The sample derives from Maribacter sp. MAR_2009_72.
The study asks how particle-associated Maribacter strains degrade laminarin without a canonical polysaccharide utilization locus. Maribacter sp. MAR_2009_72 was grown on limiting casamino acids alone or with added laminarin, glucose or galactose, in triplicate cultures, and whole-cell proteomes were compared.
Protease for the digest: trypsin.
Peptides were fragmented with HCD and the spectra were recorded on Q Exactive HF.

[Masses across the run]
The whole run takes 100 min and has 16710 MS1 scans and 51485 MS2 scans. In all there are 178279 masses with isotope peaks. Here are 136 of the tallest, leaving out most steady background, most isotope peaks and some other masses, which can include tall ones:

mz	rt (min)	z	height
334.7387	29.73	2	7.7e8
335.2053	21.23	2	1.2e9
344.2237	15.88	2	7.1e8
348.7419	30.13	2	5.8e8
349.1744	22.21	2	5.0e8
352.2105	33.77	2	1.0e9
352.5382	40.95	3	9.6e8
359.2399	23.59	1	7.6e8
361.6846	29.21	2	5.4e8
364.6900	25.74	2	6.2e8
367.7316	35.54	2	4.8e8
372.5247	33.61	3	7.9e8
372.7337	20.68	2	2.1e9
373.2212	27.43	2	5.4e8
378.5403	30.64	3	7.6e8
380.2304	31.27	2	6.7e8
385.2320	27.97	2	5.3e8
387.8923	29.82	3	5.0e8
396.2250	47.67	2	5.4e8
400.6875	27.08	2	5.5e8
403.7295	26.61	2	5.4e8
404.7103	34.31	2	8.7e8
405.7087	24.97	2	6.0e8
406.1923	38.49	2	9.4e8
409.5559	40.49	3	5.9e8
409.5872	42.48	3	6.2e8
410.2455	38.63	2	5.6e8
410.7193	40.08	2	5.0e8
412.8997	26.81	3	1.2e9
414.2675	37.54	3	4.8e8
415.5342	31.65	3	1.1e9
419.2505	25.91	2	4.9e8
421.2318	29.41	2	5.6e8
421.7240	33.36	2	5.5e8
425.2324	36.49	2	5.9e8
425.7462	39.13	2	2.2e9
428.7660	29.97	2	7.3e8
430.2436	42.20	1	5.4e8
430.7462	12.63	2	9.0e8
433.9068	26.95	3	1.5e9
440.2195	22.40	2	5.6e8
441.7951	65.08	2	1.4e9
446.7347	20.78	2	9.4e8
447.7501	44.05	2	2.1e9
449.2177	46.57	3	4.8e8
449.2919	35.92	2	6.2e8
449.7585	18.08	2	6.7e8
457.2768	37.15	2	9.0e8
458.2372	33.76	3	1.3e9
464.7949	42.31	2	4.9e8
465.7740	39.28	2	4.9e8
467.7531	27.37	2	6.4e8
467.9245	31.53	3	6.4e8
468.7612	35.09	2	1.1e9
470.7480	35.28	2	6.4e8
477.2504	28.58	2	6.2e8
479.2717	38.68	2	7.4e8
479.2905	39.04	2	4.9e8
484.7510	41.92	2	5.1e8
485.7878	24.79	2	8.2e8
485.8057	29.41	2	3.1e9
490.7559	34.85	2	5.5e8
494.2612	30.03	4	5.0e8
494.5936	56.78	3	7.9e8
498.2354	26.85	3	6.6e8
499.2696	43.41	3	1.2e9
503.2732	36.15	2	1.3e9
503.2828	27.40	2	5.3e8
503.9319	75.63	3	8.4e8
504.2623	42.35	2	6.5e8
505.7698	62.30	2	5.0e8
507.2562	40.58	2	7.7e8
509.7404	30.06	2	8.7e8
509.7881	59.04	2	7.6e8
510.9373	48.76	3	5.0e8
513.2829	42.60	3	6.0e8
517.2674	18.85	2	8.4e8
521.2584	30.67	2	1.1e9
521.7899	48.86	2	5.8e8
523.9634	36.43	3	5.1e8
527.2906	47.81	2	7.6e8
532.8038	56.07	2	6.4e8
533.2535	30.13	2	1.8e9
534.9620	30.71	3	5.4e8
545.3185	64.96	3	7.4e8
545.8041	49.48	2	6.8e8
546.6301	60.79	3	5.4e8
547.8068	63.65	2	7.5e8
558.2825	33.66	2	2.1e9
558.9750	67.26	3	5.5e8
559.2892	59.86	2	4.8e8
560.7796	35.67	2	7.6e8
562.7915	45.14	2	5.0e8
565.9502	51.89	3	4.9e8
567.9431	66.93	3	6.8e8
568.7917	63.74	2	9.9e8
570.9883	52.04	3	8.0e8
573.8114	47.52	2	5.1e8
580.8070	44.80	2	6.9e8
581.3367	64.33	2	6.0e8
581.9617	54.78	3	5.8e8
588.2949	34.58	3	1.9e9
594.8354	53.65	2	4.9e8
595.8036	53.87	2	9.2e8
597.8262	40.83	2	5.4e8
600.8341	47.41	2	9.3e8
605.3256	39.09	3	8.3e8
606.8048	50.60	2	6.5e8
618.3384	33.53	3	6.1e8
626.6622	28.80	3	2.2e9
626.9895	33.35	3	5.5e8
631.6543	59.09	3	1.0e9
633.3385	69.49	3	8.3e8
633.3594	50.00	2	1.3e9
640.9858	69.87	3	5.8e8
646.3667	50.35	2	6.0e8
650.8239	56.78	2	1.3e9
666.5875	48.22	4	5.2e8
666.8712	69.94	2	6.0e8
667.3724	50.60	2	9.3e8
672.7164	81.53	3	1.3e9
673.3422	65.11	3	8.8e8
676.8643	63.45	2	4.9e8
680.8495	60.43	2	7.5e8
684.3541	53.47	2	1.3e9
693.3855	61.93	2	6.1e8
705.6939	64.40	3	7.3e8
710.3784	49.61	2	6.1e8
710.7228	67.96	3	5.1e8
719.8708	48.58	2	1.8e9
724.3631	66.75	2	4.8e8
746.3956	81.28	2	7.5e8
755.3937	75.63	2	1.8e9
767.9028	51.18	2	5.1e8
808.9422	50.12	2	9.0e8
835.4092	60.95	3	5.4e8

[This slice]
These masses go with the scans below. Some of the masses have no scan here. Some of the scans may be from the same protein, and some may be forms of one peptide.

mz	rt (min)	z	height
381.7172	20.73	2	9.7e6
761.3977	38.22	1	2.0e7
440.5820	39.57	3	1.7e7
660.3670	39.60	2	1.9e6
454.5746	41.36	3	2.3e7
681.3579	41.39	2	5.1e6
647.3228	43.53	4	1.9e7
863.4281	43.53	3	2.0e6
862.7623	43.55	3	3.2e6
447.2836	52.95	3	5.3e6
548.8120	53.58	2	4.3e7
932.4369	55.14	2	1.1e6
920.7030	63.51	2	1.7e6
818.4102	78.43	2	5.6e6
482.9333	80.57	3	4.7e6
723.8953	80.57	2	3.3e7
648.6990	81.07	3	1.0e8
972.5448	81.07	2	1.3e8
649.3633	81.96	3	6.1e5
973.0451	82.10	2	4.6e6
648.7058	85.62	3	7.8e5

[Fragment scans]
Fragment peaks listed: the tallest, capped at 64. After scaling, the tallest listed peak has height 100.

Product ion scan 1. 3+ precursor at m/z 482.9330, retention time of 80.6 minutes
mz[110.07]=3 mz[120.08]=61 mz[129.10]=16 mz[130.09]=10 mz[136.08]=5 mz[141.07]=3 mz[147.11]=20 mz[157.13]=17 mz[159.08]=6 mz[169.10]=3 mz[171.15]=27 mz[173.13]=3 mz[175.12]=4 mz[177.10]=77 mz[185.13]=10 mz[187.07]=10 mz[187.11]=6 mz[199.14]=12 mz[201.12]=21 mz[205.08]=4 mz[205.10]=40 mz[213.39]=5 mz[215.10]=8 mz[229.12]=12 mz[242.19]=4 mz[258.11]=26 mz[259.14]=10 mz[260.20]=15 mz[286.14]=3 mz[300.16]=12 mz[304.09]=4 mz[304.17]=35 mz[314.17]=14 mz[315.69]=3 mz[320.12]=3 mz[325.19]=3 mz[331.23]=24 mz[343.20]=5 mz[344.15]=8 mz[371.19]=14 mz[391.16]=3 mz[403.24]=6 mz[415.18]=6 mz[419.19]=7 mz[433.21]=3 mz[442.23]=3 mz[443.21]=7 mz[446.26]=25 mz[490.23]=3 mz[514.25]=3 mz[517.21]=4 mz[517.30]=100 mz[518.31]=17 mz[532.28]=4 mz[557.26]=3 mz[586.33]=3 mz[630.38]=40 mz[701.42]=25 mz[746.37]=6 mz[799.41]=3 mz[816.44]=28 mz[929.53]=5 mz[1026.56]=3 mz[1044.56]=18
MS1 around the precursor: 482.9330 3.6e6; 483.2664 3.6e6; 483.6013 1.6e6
Possible peptides:
#1 GFVVDIDALADALK: 0.99
Identified fragments: 120.08 = Imm-F, 129.10 = y(1)-H2O, 130.09 = y(1)-NH3, 147.11 = y(1), 157.13 = internal AL-CO, 159.08 = internal DA-CO, 171.15 = internal VV-CO, 177.10 = a(2), 185.13 = internal AL, 187.07 = internal DA, 187.11 = internal VD-CO, 199.14 = internal VV, 201.12 = internal DI-CO, 205.10 = b(2), 215.10 = internal VD, 229.12 = internal DI, 242.19 = y(2)-H2O, 258.11 = internal ADA, 260.20 = y(2), 300.16 = internal IDA, 304.17 = b(3), 314.17 = internal VVD, 315.69 = y(6)^2+, 331.23 = y(3), 344.15 = internal DID, 371.19 = internal DALA, 403.24 = b(4), 415.18 = internal DIDA, 443.21 = internal VDID, 446.26 = y(4), 517.30 = y(5), 630.38 = y(6), 701.42 = y(7), 746.37 = b(7), 816.44 = y(8), 929.53 = y(9), 1044.56 = y(10)

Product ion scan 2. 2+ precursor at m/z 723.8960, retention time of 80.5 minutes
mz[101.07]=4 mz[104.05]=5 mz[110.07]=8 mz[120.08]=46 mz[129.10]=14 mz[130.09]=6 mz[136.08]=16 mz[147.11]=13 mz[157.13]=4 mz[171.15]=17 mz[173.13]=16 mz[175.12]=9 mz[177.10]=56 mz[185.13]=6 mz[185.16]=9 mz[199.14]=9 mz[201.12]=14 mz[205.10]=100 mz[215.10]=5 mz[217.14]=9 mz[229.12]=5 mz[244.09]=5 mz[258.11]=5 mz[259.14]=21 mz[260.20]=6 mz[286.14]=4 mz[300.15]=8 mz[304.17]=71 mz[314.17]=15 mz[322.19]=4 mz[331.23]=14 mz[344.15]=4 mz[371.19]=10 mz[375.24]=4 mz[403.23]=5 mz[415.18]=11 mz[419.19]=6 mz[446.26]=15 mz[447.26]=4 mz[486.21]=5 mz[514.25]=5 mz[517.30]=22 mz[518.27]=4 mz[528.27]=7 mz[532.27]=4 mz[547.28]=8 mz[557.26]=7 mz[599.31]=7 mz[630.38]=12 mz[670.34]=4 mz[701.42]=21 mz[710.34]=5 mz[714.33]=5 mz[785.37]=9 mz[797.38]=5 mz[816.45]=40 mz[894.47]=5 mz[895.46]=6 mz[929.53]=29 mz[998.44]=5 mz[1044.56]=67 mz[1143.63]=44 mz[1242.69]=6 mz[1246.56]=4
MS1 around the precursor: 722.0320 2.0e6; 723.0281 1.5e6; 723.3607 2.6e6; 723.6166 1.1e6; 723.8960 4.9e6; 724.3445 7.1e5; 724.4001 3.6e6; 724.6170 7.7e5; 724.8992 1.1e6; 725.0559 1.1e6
The same neutral mass as scan 1, at another charge and at about the same time. Recurring here: that scan's y(3), y(4), y(5), y(6), y(7), y(8), y(9) and y(10).
Possible peptides:
#1 GFVVDIDALADALK: 0.99
Identified fragments: 120.08 = Imm-F, 129.10 = y(1)-H2O, 130.09 = y(1)-NH3, 147.11 = y(1), 157.13 = internal AL-CO, 171.15 = internal VV-CO, 177.10 = a(2), 185.13 = internal AL, 199.14 = internal VV, 201.12 = internal DI-CO, 205.10 = b(2), 215.10 = internal VD, 229.12 = internal DI, 258.11 = internal ADA, 260.20 = y(2), 300.15 = internal IDA, 304.17 = b(3), 314.17 = internal VVD, 331.23 = y(3), 344.15 = internal DID, 371.19 = internal DALA, 375.24 = a(4), 403.23 = b(4), 415.18 = internal DIDA, 446.26 = y(4), 517.30 = y(5), 630.38 = y(6), 701.42 = y(7), 816.45 = y(8), 929.53 = y(9), 1044.56 = y(10), 1143.63 = y(11), 1242.69 = y(12)

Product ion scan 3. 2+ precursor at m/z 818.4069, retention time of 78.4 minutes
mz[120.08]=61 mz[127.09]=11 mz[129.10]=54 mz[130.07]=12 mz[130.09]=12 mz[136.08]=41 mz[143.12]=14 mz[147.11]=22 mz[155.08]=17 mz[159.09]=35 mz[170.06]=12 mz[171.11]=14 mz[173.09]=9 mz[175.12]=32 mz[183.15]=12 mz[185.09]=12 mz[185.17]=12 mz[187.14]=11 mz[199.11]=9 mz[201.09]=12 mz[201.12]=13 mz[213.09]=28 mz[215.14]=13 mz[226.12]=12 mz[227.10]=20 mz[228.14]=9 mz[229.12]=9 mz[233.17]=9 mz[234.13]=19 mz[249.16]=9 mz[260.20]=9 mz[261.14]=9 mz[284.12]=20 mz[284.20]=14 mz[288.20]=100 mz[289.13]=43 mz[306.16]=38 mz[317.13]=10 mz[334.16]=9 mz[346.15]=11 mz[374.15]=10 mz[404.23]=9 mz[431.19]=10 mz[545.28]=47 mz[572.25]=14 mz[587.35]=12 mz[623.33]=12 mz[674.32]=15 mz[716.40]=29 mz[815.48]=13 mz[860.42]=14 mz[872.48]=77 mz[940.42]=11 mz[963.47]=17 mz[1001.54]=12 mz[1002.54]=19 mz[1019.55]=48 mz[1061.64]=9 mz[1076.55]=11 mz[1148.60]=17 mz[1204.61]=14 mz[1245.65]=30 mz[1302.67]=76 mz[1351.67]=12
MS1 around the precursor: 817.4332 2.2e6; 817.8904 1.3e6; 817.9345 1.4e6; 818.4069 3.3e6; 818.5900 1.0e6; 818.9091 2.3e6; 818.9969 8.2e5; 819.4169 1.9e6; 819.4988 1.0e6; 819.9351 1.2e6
Possible peptides:
#1 WFGPEFGVELADIR: 0.90
Identified fragments: 120.08 = Imm-F, 127.09 = internal GP-CO, 155.08 = internal GP, 159.09 = Imm-W, 175.12 = y(1), 199.11 = internal PE-CO, 201.12 = internal VE-CO, 227.10 = internal PE, 229.12 = internal VE, 284.12 = internal GPE, 288.20 = y(2), 306.16 = a(2), 334.16 = b(2), 431.19 = internal FGPE, 587.35 = y(5), 623.33 = y(11)^2+, 716.40 = y(6), 872.48 = y(8), 1001.54 = y(9)-H2O, 1019.55 = y(9), 1148.60 = y(10), 1245.65 = y(11), 1302.67 = y(12)

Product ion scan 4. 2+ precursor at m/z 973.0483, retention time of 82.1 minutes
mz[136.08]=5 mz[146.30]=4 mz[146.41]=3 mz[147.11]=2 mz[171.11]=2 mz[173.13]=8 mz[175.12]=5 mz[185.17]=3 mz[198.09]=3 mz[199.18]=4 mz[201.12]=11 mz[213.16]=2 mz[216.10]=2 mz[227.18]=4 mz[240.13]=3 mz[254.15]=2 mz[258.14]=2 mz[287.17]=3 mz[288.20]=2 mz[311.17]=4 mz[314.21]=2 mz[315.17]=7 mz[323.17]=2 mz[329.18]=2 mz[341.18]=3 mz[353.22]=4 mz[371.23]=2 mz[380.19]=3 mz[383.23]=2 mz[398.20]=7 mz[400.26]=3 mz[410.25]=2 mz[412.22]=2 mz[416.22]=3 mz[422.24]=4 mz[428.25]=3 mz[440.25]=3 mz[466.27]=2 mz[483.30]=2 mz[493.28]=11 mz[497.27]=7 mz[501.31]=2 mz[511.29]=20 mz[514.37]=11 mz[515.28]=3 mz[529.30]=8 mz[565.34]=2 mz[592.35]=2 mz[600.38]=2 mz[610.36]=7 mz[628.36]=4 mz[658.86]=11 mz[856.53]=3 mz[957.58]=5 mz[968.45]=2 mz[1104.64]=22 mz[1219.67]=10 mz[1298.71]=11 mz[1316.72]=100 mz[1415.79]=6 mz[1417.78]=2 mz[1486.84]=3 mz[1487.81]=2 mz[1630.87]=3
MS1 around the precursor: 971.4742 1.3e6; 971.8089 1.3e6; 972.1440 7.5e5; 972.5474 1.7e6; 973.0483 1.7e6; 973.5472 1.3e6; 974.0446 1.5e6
Possible peptides:
#1 TVIGSAVPDFTGGLDLILR as its M+1 isotope: 0.99
Identified fragments: 171.11 = internal IG, 173.13 = a(2), 175.12 = y(1), 185.17 = internal VI-CO, 198.09 = internal GSA-H2O, 199.18 = internal LI-CO, 201.12 = b(2), 213.16 = internal VI, 216.10 = internal GSA, 227.18 = internal LI, 240.13 = internal IGS-H2O, 258.14 = internal IGS, 288.20 = y(2), 314.21 = b(3), 315.17 = internal GSAV, 329.18 = internal IGSA, 353.22 = b(4)-H2O, 371.23 = b(4), 440.25 = b(5)-H2O, 501.31 = a(6), 511.29 = b(6)-H2O, 514.37 = y(4), 529.30 = b(6), 610.36 = b(7)-H2O, 628.36 = b(7), 658.86 = y(12)^2+, 856.53 = y(8), 957.58 = y(9), 1104.64 = y(10), 1219.67 = y(11), 1298.71 = y(12)-H2O, 1316.72 = y(12), 1415.79 = y(13), 1486.84 = y(14), 1630.87 = y(16)

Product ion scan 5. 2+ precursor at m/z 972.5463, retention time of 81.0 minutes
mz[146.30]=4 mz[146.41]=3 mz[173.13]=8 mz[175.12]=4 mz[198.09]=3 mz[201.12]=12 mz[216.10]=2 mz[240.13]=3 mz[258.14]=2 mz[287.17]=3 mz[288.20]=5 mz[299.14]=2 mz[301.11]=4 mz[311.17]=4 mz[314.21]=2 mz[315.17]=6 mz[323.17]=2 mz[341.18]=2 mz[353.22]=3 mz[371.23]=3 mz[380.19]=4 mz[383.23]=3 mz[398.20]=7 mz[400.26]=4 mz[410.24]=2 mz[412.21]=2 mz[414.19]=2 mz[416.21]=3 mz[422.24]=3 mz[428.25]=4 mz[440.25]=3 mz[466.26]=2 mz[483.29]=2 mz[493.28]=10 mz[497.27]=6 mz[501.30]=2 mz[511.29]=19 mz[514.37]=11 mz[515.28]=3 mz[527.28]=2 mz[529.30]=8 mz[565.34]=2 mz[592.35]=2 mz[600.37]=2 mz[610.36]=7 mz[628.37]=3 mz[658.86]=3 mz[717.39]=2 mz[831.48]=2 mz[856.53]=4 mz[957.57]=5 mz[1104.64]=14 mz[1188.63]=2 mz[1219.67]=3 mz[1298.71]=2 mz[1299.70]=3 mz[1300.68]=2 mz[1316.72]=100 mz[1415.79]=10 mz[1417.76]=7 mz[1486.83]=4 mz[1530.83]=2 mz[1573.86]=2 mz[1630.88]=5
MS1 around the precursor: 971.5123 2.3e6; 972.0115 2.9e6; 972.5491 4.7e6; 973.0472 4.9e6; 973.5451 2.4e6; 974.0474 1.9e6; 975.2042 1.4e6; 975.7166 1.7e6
Possible peptides:
#1 TVIGSAVPDFTGGLDLILR: 0.99
Identified fragments: 173.13 = a(2), 175.12 = y(1), 198.09 = internal GSA-H2O, 201.12 = b(2), 216.10 = internal GSA, 240.13 = internal IGS-H2O, 258.14 = internal IGS, 288.20 = y(2), 314.21 = b(3), 315.17 = internal GSAV, 353.22 = b(4)-H2O, 371.23 = b(4), 440.25 = b(5)-H2O, 501.30 = a(6), 511.29 = b(6)-H2O, 514.37 = y(4), 529.30 = b(6), 600.37 = a(7), 610.36 = b(7)-H2O, 628.37 = b(7), 658.86 = y(12)^2+, 856.53 = y(8), 957.57 = y(9), 1104.64 = y(10), 1219.67 = y(11), 1298.71 = y(12)-H2O, 1299.70 = y(12)-NH3, 1316.72 = y(12), 1415.79 = y(13), 1486.83 = y(14), 1573.86 = y(15), 1630.88 = y(16)

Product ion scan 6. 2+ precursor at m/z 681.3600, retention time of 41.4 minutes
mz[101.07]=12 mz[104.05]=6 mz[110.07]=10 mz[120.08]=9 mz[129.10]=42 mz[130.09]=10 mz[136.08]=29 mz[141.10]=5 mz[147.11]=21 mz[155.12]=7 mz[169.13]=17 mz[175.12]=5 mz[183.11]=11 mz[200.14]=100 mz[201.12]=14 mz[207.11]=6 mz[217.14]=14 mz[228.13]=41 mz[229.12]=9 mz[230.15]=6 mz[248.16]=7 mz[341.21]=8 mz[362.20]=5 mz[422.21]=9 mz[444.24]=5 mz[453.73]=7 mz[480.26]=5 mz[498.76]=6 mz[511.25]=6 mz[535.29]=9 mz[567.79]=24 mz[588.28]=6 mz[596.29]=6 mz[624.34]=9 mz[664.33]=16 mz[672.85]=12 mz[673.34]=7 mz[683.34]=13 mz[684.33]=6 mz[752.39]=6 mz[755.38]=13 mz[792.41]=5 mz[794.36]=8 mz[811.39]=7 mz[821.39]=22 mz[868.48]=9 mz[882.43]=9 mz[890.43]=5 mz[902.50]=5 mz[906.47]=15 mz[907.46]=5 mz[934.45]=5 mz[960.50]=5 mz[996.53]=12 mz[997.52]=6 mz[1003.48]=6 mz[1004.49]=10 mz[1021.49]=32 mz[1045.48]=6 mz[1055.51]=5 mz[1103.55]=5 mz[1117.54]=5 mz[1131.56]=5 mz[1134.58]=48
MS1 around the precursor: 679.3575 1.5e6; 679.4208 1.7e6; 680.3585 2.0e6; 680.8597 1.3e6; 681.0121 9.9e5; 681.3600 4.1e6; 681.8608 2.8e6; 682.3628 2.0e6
Possible peptides:
#1 NILDNKELSGMK: 0.99
Identified fragments: 104.05 = Imm-M, 129.10 = y(1)-H2O, 130.09 = y(1)-NH3, 147.11 = y(1), 183.11 = internal LS-H2O, 200.14 = a(2), 201.12 = internal LS, 228.13 = b(2), 229.12 = internal LD, 341.21 = b(3), 422.21 = y(4), 453.73 = y(8)^2+, 511.25 = y(9)^2+, 535.29 = y(5), 567.79 = y(10)^2+, 624.34 = y(11)^2+, 664.33 = y(6), 672.85 = prec-NH3^2+, 906.47 = y(8), 1003.48 = y(9)-H2O, 1021.49 = y(9), 1117.54 = y(10)-NH3, 1134.58 = y(10)
Likely interfering peptide: LMQRPEIQYAQSSFNTK, charge 3, m/z 681.01; its peaks: 248.16 = y(2), 362.20 = y(3), 683.34 = y(6), 755.38 = b(6), 882.43 = y(8), 996.53 = b(8)

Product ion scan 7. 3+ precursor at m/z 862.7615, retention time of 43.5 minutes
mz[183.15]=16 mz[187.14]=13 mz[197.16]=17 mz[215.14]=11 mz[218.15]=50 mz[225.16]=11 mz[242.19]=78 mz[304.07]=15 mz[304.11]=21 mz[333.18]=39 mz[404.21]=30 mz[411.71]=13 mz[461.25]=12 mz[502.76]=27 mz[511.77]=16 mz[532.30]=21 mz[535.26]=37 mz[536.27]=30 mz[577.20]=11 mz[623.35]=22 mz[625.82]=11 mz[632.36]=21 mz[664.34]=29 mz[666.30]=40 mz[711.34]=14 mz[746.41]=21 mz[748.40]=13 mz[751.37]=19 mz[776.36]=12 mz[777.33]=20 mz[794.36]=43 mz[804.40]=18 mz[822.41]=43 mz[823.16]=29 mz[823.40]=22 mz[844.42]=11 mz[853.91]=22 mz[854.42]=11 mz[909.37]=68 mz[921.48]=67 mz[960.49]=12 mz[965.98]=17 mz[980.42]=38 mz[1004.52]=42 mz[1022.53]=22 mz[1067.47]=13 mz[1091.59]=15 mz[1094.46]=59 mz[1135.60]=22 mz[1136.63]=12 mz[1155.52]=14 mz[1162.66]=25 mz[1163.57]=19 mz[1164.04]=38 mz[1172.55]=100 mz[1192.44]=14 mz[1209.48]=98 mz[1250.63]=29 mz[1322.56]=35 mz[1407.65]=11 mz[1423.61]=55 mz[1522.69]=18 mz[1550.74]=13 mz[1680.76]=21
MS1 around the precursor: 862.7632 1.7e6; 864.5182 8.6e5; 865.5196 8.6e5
Possible peptides:
#1 LKPISTHQSAVTLDNADQMMADAK as its M+1 isotope: 0.99
Identified fragments: 187.14 = internal TL-CO, 215.14 = internal TL, 218.15 = y(2), 225.16 = b(2)-NH3, 242.19 = b(2), 333.18 = y(3), 404.21 = y(4), 532.30 = b(10)^2+, 535.26 = y(5), 623.35 = b(12)-H2O^2+, 632.36 = b(12)^2+, 664.34 = internal PISTHQ, 666.30 = y(6), 746.41 = b(14)^2+, 777.33 = y(7)-NH3, 794.36 = y(7), 909.37 = y(8), 960.49 = b(18)^2+, 980.42 = y(9), 1067.47 = y(20)^2+, 1094.46 = y(10), 1162.66 = b(11), 1164.04 = y(22)-NH3^2+, 1172.55 = y(22)^2+, 1192.44 = y(11)-NH3, 1209.48 = y(11), 1322.56 = y(12), 1423.61 = y(13), 1522.69 = y(14), 1680.76 = y(16)

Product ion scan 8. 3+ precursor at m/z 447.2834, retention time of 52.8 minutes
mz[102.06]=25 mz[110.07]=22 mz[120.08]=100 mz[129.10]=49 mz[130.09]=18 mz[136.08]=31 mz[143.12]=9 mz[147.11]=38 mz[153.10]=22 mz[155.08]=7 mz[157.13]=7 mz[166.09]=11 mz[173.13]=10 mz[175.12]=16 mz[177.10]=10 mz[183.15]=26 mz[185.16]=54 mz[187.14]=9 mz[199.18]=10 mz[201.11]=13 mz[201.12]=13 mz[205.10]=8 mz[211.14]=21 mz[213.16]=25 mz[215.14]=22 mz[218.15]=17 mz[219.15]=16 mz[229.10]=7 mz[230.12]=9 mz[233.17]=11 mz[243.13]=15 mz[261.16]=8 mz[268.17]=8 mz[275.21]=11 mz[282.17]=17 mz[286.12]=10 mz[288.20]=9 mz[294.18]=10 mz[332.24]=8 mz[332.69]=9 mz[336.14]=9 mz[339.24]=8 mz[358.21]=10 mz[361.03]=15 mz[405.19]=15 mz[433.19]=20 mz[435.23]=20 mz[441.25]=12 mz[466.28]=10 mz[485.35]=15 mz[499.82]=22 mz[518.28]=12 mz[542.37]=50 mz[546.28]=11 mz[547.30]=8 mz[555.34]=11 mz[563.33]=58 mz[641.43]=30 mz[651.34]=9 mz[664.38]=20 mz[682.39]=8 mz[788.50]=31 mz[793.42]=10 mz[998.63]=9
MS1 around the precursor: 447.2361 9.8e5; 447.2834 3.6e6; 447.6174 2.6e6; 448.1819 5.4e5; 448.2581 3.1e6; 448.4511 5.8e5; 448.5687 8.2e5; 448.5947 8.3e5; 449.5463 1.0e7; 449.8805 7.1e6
Possible peptides:
#1 VLEPLFVGPLKK: 0.99
Identified fragments: 102.06 = Imm-E, 120.08 = Imm-F, 129.10 = y(1)-H2O, 130.09 = y(1)-NH3, 147.11 = y(1), 185.16 = a(2), 213.16 = b(2), 268.17 = internal GPL, 275.21 = y(2), 339.24 = internal PLK, 358.21 = internal PLF, 485.35 = y(4), 499.82 = y(9)^2+, 542.37 = y(5), 555.34 = y(10)-H2O^2+, 641.43 = y(6), 788.50 = y(7), 998.63 = y(9)

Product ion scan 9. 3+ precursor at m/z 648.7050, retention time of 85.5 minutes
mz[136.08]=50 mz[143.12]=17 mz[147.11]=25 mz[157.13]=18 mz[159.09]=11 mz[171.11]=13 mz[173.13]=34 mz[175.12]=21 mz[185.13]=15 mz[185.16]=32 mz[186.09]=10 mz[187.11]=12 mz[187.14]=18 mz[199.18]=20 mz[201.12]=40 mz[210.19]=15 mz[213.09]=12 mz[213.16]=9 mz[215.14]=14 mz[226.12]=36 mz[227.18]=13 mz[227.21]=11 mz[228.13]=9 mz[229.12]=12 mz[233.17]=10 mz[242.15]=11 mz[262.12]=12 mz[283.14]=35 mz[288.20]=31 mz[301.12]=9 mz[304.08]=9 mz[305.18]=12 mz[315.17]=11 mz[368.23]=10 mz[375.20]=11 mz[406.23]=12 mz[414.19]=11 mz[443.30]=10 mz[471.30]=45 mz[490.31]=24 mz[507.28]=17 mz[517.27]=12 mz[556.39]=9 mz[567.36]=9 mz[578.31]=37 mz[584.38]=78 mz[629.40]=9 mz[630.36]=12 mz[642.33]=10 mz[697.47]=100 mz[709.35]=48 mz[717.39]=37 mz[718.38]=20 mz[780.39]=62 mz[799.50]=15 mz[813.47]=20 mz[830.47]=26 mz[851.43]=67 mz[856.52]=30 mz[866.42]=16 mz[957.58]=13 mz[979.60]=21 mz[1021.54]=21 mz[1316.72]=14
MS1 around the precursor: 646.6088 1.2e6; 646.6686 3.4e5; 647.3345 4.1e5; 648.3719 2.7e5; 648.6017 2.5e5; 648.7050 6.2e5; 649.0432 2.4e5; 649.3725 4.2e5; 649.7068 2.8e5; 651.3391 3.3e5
Same neutral mass as scan 5, at another charge, but 5 min later. The peaks in common include scan 5's b(2), y(1), y(2), y(8), y(9) and y(12).
Possible peptides:
#1 TVIGSAVPDFTGGLDLILR: 0.90
Identified fragments: 173.13 = a(2), 175.12 = y(1), 201.12 = b(2), 288.20 = y(2), 629.40 = y(5), 799.50 = y(7), 856.52 = y(8), 957.58 = y(9), 1316.72 = y(12)

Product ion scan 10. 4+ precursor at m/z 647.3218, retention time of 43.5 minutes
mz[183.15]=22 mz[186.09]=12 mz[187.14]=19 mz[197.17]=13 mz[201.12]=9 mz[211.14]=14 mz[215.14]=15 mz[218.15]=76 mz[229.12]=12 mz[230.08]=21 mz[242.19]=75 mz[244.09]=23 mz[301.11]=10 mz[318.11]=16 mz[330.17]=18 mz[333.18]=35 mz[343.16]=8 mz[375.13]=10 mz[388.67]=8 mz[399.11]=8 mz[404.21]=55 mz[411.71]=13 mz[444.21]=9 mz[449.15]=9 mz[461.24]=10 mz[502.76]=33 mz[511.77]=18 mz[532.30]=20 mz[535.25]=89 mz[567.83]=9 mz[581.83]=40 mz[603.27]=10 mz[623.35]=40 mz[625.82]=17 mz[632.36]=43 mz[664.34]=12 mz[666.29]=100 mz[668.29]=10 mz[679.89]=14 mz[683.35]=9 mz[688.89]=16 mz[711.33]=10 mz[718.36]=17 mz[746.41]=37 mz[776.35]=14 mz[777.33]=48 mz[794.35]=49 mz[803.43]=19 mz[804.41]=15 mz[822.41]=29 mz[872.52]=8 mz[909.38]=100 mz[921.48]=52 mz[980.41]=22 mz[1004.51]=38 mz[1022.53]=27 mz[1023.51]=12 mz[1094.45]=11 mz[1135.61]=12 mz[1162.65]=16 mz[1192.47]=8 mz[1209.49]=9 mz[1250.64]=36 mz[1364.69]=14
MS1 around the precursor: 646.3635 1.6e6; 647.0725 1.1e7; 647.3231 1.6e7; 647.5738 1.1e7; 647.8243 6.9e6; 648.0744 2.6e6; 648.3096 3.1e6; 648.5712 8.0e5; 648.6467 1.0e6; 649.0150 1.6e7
Possible peptides:
#1 LKPISTHQSAVTLDNADQMMADAK as its M+1 isotope: 0.99
Identified fragments: 183.15 = internal PI-CO, 186.09 = internal NA, 187.14 = internal TL-CO, 201.12 = y(2)-NH3, 211.14 = internal PI, 215.14 = internal TL, 218.15 = y(2), 229.12 = internal LD, 230.08 = internal DN, 242.19 = b(2), 244.09 = internal DQ, 301.11 = internal DNA, 318.11 = internal MAD, 330.17 = internal TLD, 333.18 = y(3), 343.16 = internal LDN, 388.67 = y(7)-H2O^2+, 404.21 = y(4), 444.21 = internal TLDN, 449.15 = internal MMAD, 532.30 = b(10)^2+, 535.25 = y(5), 581.83 = b(11)^2+, 623.35 = b(12)-H2O^2+, 632.36 = b(12)^2+, 664.34 = internal PISTHQ, 666.29 = y(6), 679.89 = b(13)-H2O^2+, 688.89 = b(13)^2+, 746.41 = b(14)^2+, 777.33 = y(7)-NH3, 794.35 = y(7), 803.43 = b(15)^2+, 909.38 = y(8), 980.41 = y(9), 1094.45 = y(10), 1162.65 = b(11), 1192.47 = y(11)-NH3, 1209.49 = y(11)

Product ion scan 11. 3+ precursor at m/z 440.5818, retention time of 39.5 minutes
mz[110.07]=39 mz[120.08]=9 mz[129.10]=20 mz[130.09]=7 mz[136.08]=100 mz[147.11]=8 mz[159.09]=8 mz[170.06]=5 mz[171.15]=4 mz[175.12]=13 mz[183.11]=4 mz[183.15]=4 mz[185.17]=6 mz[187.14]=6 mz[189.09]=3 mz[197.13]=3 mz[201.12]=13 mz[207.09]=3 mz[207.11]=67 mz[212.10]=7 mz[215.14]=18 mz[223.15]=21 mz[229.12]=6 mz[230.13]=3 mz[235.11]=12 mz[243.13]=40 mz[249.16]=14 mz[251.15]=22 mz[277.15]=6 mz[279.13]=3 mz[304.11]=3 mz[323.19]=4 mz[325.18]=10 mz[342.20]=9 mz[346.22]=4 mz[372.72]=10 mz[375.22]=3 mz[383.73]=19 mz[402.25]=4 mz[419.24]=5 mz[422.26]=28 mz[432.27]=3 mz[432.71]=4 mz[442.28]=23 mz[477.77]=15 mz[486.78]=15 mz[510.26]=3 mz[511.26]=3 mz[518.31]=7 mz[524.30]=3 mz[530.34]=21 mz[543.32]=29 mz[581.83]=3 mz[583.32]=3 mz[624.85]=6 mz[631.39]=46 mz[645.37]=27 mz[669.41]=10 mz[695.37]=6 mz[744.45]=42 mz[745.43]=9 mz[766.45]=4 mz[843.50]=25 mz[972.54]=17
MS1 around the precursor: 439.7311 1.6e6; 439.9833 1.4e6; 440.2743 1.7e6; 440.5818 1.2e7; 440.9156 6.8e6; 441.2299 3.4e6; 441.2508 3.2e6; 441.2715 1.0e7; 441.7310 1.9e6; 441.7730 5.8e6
Possible peptides:
#1 AYIEVVDKNLR: 0.99
Identified fragments: 136.08 = Imm-Y, 175.12 = y(1), 201.12 = internal EV-CO, 207.11 = a(2), 215.14 = internal IE-CO, 229.12 = internal EV, 235.11 = b(2), 243.13 = internal IE, 249.16 = internal YI-CO, 277.15 = internal YI, 323.19 = y(5)^2+, 342.20 = internal IEV, 372.72 = y(6)^2+, 422.26 = y(7)^2+, 477.77 = y(8)-H2O^2+, 486.78 = y(8)^2+, 530.34 = y(4), 543.32 = y(9)^2+, 624.85 = y(10)^2+, 645.37 = y(5), 843.50 = y(7), 972.54 = y(8)

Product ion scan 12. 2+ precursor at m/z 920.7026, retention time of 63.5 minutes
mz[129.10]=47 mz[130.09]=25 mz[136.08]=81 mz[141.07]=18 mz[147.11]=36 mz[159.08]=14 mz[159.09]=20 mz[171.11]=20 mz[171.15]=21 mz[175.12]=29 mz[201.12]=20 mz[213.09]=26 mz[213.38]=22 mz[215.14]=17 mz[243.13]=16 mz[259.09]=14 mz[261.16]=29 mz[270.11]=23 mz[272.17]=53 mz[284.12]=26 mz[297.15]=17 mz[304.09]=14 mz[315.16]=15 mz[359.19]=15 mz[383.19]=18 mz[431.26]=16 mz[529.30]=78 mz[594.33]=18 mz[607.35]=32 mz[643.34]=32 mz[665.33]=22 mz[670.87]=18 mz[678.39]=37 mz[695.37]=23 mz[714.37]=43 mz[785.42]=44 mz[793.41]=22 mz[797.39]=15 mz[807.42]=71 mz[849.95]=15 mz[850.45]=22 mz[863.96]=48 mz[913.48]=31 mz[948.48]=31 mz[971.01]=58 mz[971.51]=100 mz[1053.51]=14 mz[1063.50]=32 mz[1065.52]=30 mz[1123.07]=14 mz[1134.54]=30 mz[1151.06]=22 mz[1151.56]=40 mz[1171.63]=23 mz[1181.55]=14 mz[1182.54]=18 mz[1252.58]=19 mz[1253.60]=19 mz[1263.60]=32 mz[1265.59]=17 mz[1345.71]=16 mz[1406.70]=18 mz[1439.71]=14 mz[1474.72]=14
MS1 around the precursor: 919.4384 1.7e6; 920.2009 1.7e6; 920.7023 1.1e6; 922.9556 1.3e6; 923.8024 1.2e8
Possible peptides: none found

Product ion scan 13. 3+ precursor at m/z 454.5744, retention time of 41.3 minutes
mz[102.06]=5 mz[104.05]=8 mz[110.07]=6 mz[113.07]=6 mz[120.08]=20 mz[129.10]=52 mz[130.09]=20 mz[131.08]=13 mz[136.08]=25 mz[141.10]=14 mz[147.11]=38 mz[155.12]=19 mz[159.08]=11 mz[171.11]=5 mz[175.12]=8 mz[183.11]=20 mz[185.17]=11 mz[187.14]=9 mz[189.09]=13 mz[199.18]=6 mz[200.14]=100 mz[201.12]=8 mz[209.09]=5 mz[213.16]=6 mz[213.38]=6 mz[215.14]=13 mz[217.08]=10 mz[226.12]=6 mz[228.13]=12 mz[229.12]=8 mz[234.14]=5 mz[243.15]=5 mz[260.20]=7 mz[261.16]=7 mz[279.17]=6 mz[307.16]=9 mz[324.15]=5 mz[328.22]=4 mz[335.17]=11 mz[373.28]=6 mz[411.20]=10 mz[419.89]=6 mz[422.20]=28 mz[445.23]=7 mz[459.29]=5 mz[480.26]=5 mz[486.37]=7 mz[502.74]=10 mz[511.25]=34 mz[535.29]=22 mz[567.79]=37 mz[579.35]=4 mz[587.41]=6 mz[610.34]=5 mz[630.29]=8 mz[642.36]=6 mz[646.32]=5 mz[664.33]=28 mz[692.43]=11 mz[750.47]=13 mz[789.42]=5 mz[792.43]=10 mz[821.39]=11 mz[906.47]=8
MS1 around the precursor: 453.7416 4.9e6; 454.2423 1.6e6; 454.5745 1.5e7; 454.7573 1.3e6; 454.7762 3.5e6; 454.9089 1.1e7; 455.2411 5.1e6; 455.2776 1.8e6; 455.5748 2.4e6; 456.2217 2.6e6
The same neutral mass as scan 6, in a different charge state and at about the same time. Recurring here: that scan's b(2), y(1), y(4), y(5), y(6), y(8), y(9)^2+ and y(10)^2+.
Possible peptides:
#1 NILDNKELSGMK: 0.99
Identified fragments: 102.06 = Imm-E, 104.05 = Imm-M, 129.10 = y(1)-H2O, 130.09 = y(1)-NH3, 147.11 = y(1), 183.11 = internal LS-H2O, 200.14 = a(2), 201.12 = internal LS, 228.13 = b(2), 229.12 = internal LD, 243.15 = internal NK, 324.15 = y(6)-NH3^2+, 335.17 = y(3), 422.20 = y(4), 445.23 = y(8)-NH3^2+, 502.74 = y(9)-NH3^2+, 511.25 = y(9)^2+, 535.29 = y(5), 567.79 = y(10)^2+, 646.32 = y(6)-H2O, 664.33 = y(6), 792.43 = y(7), 906.47 = y(8)

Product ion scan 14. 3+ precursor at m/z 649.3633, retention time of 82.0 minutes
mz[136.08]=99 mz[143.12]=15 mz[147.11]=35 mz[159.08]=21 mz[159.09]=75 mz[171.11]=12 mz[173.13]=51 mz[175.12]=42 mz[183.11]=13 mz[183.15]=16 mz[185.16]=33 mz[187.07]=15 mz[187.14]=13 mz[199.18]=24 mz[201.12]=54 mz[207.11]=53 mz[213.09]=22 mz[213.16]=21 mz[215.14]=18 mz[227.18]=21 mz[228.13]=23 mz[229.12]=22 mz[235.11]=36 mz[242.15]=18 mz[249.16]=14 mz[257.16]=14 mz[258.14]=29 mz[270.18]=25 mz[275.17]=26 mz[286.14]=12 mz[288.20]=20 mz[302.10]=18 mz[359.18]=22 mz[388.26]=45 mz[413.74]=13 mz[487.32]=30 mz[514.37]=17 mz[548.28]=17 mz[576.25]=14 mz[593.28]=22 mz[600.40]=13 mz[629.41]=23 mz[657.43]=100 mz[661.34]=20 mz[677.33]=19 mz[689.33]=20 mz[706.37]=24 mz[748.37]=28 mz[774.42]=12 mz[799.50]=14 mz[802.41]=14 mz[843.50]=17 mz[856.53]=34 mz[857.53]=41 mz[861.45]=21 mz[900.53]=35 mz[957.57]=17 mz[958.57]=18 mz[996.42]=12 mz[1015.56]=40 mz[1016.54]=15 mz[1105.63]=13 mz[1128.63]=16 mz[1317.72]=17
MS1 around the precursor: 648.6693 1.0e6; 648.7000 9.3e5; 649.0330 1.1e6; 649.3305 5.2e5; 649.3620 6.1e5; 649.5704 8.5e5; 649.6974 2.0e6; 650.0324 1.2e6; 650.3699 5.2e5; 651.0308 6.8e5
Possible peptides:
#1 TVIGSAVPDFTGGLDLILR as its M+2 isotope: 0.90
Identified fragments: 173.13 = a(2), 175.12 = y(1), 183.11 = b(2)-H2O, 201.12 = b(2), 288.20 = y(2), 514.37 = y(4), 629.41 = y(5), 799.50 = y(7), 856.53 = y(8), 857.53 = y(8) 13C, 957.57 = y(9), 958.57 = y(9) 13C

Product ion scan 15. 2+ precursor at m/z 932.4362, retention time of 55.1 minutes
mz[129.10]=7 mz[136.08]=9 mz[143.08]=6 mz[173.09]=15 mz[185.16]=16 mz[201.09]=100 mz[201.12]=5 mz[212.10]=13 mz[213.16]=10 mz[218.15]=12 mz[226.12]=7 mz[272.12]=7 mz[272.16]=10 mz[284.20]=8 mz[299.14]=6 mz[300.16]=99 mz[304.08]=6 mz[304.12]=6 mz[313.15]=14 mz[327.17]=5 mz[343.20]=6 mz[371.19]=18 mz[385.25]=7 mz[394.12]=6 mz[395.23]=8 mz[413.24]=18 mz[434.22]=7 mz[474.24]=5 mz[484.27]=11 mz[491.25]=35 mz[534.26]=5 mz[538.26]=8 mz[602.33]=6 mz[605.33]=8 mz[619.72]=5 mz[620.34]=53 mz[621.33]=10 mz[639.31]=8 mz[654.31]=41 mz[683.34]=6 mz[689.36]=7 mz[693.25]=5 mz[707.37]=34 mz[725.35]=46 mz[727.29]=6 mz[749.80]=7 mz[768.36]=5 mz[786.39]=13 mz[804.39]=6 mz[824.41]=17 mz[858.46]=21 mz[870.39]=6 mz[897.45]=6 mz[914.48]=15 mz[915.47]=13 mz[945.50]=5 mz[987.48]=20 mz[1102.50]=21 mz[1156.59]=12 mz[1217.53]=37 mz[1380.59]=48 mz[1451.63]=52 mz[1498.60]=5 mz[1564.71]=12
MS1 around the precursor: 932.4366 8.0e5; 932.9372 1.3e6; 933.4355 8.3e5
Possible peptides:
#1 AEVIAYDDYVAYGSEAK: 0.99
Identified fragments: 129.10 = y(1)-H2O, 136.08 = Imm-Y, 173.09 = a(2), 185.16 = internal VI-CO, 201.09 = b(2), 201.12 = y(2)-NH3, 213.16 = internal VI, 218.15 = y(2), 272.16 = a(3), 284.20 = internal VIA, 300.16 = b(3), 394.12 = internal YDD, 395.23 = b(4)-H2O, 413.24 = b(4), 434.22 = y(4), 484.27 = b(5), 491.25 = y(5), 654.31 = y(6), 725.35 = y(7), 824.41 = y(8), 987.48 = y(9), 1102.50 = y(10), 1217.53 = y(11), 1380.59 = y(12), 1451.63 = y(13), 1564.71 = y(14)

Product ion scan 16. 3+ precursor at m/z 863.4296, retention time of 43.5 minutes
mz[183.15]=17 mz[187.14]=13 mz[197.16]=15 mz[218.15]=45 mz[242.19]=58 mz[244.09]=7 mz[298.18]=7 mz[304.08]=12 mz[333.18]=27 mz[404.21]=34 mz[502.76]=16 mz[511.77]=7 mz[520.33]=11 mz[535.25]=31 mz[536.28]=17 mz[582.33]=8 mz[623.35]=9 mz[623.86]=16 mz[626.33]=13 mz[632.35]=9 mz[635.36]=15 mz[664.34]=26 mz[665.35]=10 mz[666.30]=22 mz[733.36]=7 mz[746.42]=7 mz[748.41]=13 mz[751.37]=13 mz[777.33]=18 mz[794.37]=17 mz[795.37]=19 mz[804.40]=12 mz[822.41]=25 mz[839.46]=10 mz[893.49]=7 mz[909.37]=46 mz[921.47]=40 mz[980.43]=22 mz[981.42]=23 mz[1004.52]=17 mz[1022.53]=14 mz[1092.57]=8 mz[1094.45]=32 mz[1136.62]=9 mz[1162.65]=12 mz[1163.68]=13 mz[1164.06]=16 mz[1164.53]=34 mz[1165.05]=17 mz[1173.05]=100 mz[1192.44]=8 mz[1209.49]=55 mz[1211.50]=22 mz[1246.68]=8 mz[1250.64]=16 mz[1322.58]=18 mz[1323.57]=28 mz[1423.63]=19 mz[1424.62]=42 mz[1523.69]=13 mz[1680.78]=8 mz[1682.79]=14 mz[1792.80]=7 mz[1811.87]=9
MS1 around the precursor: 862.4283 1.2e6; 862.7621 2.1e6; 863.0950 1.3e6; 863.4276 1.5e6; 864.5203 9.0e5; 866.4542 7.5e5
Possible peptides:
#1 LKPISTHQSAVTLDNADQMMADAK as its M+3 isotope: 0.95
Identified fragments: 218.15 = y(2), 242.19 = b(2), 244.09 = internal DQ, 298.18 = internal PIS, 333.18 = y(3), 404.21 = y(4), 535.25 = y(5), 623.35 = b(12)-H2O^2+, 623.86 = b(12)-NH3^2+, 632.35 = b(12)^2+, 664.34 = internal PISTHQ, 666.30 = y(6), 746.42 = b(14)^2+, 777.33 = y(7)-NH3, 794.37 = y(7), 795.37 = y(7) 13C, 909.37 = y(8), 980.43 = y(9), 1094.45 = y(10), 1162.65 = b(11), 1164.06 = y(22)-NH3^2+, 1192.44 = y(11)-NH3, 1209.49 = y(11), 1246.68 = b(12)-NH3, 1322.58 = y(12), 1423.63 = y(13), 1680.78 = y(16)

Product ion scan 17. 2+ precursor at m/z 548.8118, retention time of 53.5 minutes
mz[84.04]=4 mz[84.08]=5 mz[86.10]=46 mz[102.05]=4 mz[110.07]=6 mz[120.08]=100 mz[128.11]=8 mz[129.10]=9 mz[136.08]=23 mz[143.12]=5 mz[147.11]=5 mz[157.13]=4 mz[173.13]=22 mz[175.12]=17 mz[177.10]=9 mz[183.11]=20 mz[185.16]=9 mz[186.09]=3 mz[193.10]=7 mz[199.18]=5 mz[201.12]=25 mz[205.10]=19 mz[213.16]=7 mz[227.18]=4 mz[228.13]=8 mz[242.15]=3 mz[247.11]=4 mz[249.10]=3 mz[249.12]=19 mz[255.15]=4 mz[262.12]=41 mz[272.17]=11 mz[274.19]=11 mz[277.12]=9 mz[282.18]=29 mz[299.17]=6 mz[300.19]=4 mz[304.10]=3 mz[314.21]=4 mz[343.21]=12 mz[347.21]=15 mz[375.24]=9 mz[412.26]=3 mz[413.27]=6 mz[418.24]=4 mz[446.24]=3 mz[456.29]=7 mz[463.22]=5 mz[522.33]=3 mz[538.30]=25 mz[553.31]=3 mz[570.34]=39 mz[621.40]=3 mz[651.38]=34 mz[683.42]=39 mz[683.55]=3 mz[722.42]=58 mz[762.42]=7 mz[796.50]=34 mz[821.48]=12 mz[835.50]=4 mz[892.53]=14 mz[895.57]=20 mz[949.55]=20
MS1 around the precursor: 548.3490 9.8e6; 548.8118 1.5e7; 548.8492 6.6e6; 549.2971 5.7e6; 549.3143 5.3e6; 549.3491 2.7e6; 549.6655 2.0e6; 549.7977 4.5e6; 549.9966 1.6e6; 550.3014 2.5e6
Possible peptides:
#1 FGGLALYTVR: 0.99
Identified fragments: 86.10 = Imm-L/I, 120.08 = Imm-F, 136.08 = Imm-Y, 175.12 = y(1), 177.10 = a(2), 205.10 = b(2), 228.13 = internal GGL, 242.15 = internal GLA, 262.12 = b(3), 274.19 = y(2), 299.17 = internal GGLA, 375.24 = y(3), 418.24 = a(5), 446.24 = b(5), 538.30 = y(4), 651.38 = y(5), 722.42 = y(6), 835.50 = y(7), 892.53 = y(8), 949.55 = y(9)
Likely interfering peptide: VTVLINLAPR, charge 2, m/z 548.35; its peaks: 201.12 = b(2), 272.17 = y(2), 300.19 = b(3), 343.21 = y(3), 413.27 = b(4), 456.29 = y(4), 570.34 = y(5), 683.42 = y(6), 796.50 = y(7), 895.57 = y(8)

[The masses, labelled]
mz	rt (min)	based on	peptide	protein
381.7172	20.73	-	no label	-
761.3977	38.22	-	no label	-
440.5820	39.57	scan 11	AYIEVVDKNLR	-
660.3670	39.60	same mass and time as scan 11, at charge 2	AYIEVVDKNLR	-
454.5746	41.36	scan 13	NILDNKELSGMK	Sugar phosphate isomerase/epimerase (A0ABY0U122)
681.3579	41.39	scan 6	NILDNKELSGMK	Sugar phosphate isomerase/epimerase (A0ABY0U122)
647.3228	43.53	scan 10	LKPISTHQSAVTLDNADQMMADAK as its M+1 isotope	Sugar phosphate isomerase/epimerase (A0ABY0U122)
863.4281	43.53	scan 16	LKPISTHQSAVTLDNADQMMADAK as its M+3 isotope	Sugar phosphate isomerase/epimerase (A0ABY0U122)
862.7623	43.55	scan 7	LKPISTHQSAVTLDNADQMMADAK as its M+1 isotope	Sugar phosphate isomerase/epimerase (A0ABY0U122)
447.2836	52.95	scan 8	VLEPLFVGPLKK	-
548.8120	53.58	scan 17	FGGLALYTVR	Sugar phosphate isomerase/epimerase (A0ABY0U122)
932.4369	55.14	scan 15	AEVIAYDDYVAYGSEAK	-
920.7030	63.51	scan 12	no label	-
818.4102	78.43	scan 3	WFGPEFGVELADIR	-
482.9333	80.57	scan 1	GFVVDIDALADALK	-
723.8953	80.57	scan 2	GFVVDIDALADALK	-
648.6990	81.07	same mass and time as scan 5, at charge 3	TVIGSAVPDFTGGLDLILR	-
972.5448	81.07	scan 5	TVIGSAVPDFTGGLDLILR	-
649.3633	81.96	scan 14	TVIGSAVPDFTGGLDLILR as its M+2 isotope	-
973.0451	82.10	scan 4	TVIGSAVPDFTGGLDLILR as its M+1 isotope	-
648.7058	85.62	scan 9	TVIGSAVPDFTGGLDLILR	-

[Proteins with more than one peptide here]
- Scans 6, 7, 10, 13, 16 and 17: 3 peptides of Sugar phosphate isomerase/epimerase (SAMN05192545_0103, A0ABY0U122, Maribacter dokdonensis). These scans cover residues 19-28, 77-100 and 237-248 of its 280 residues.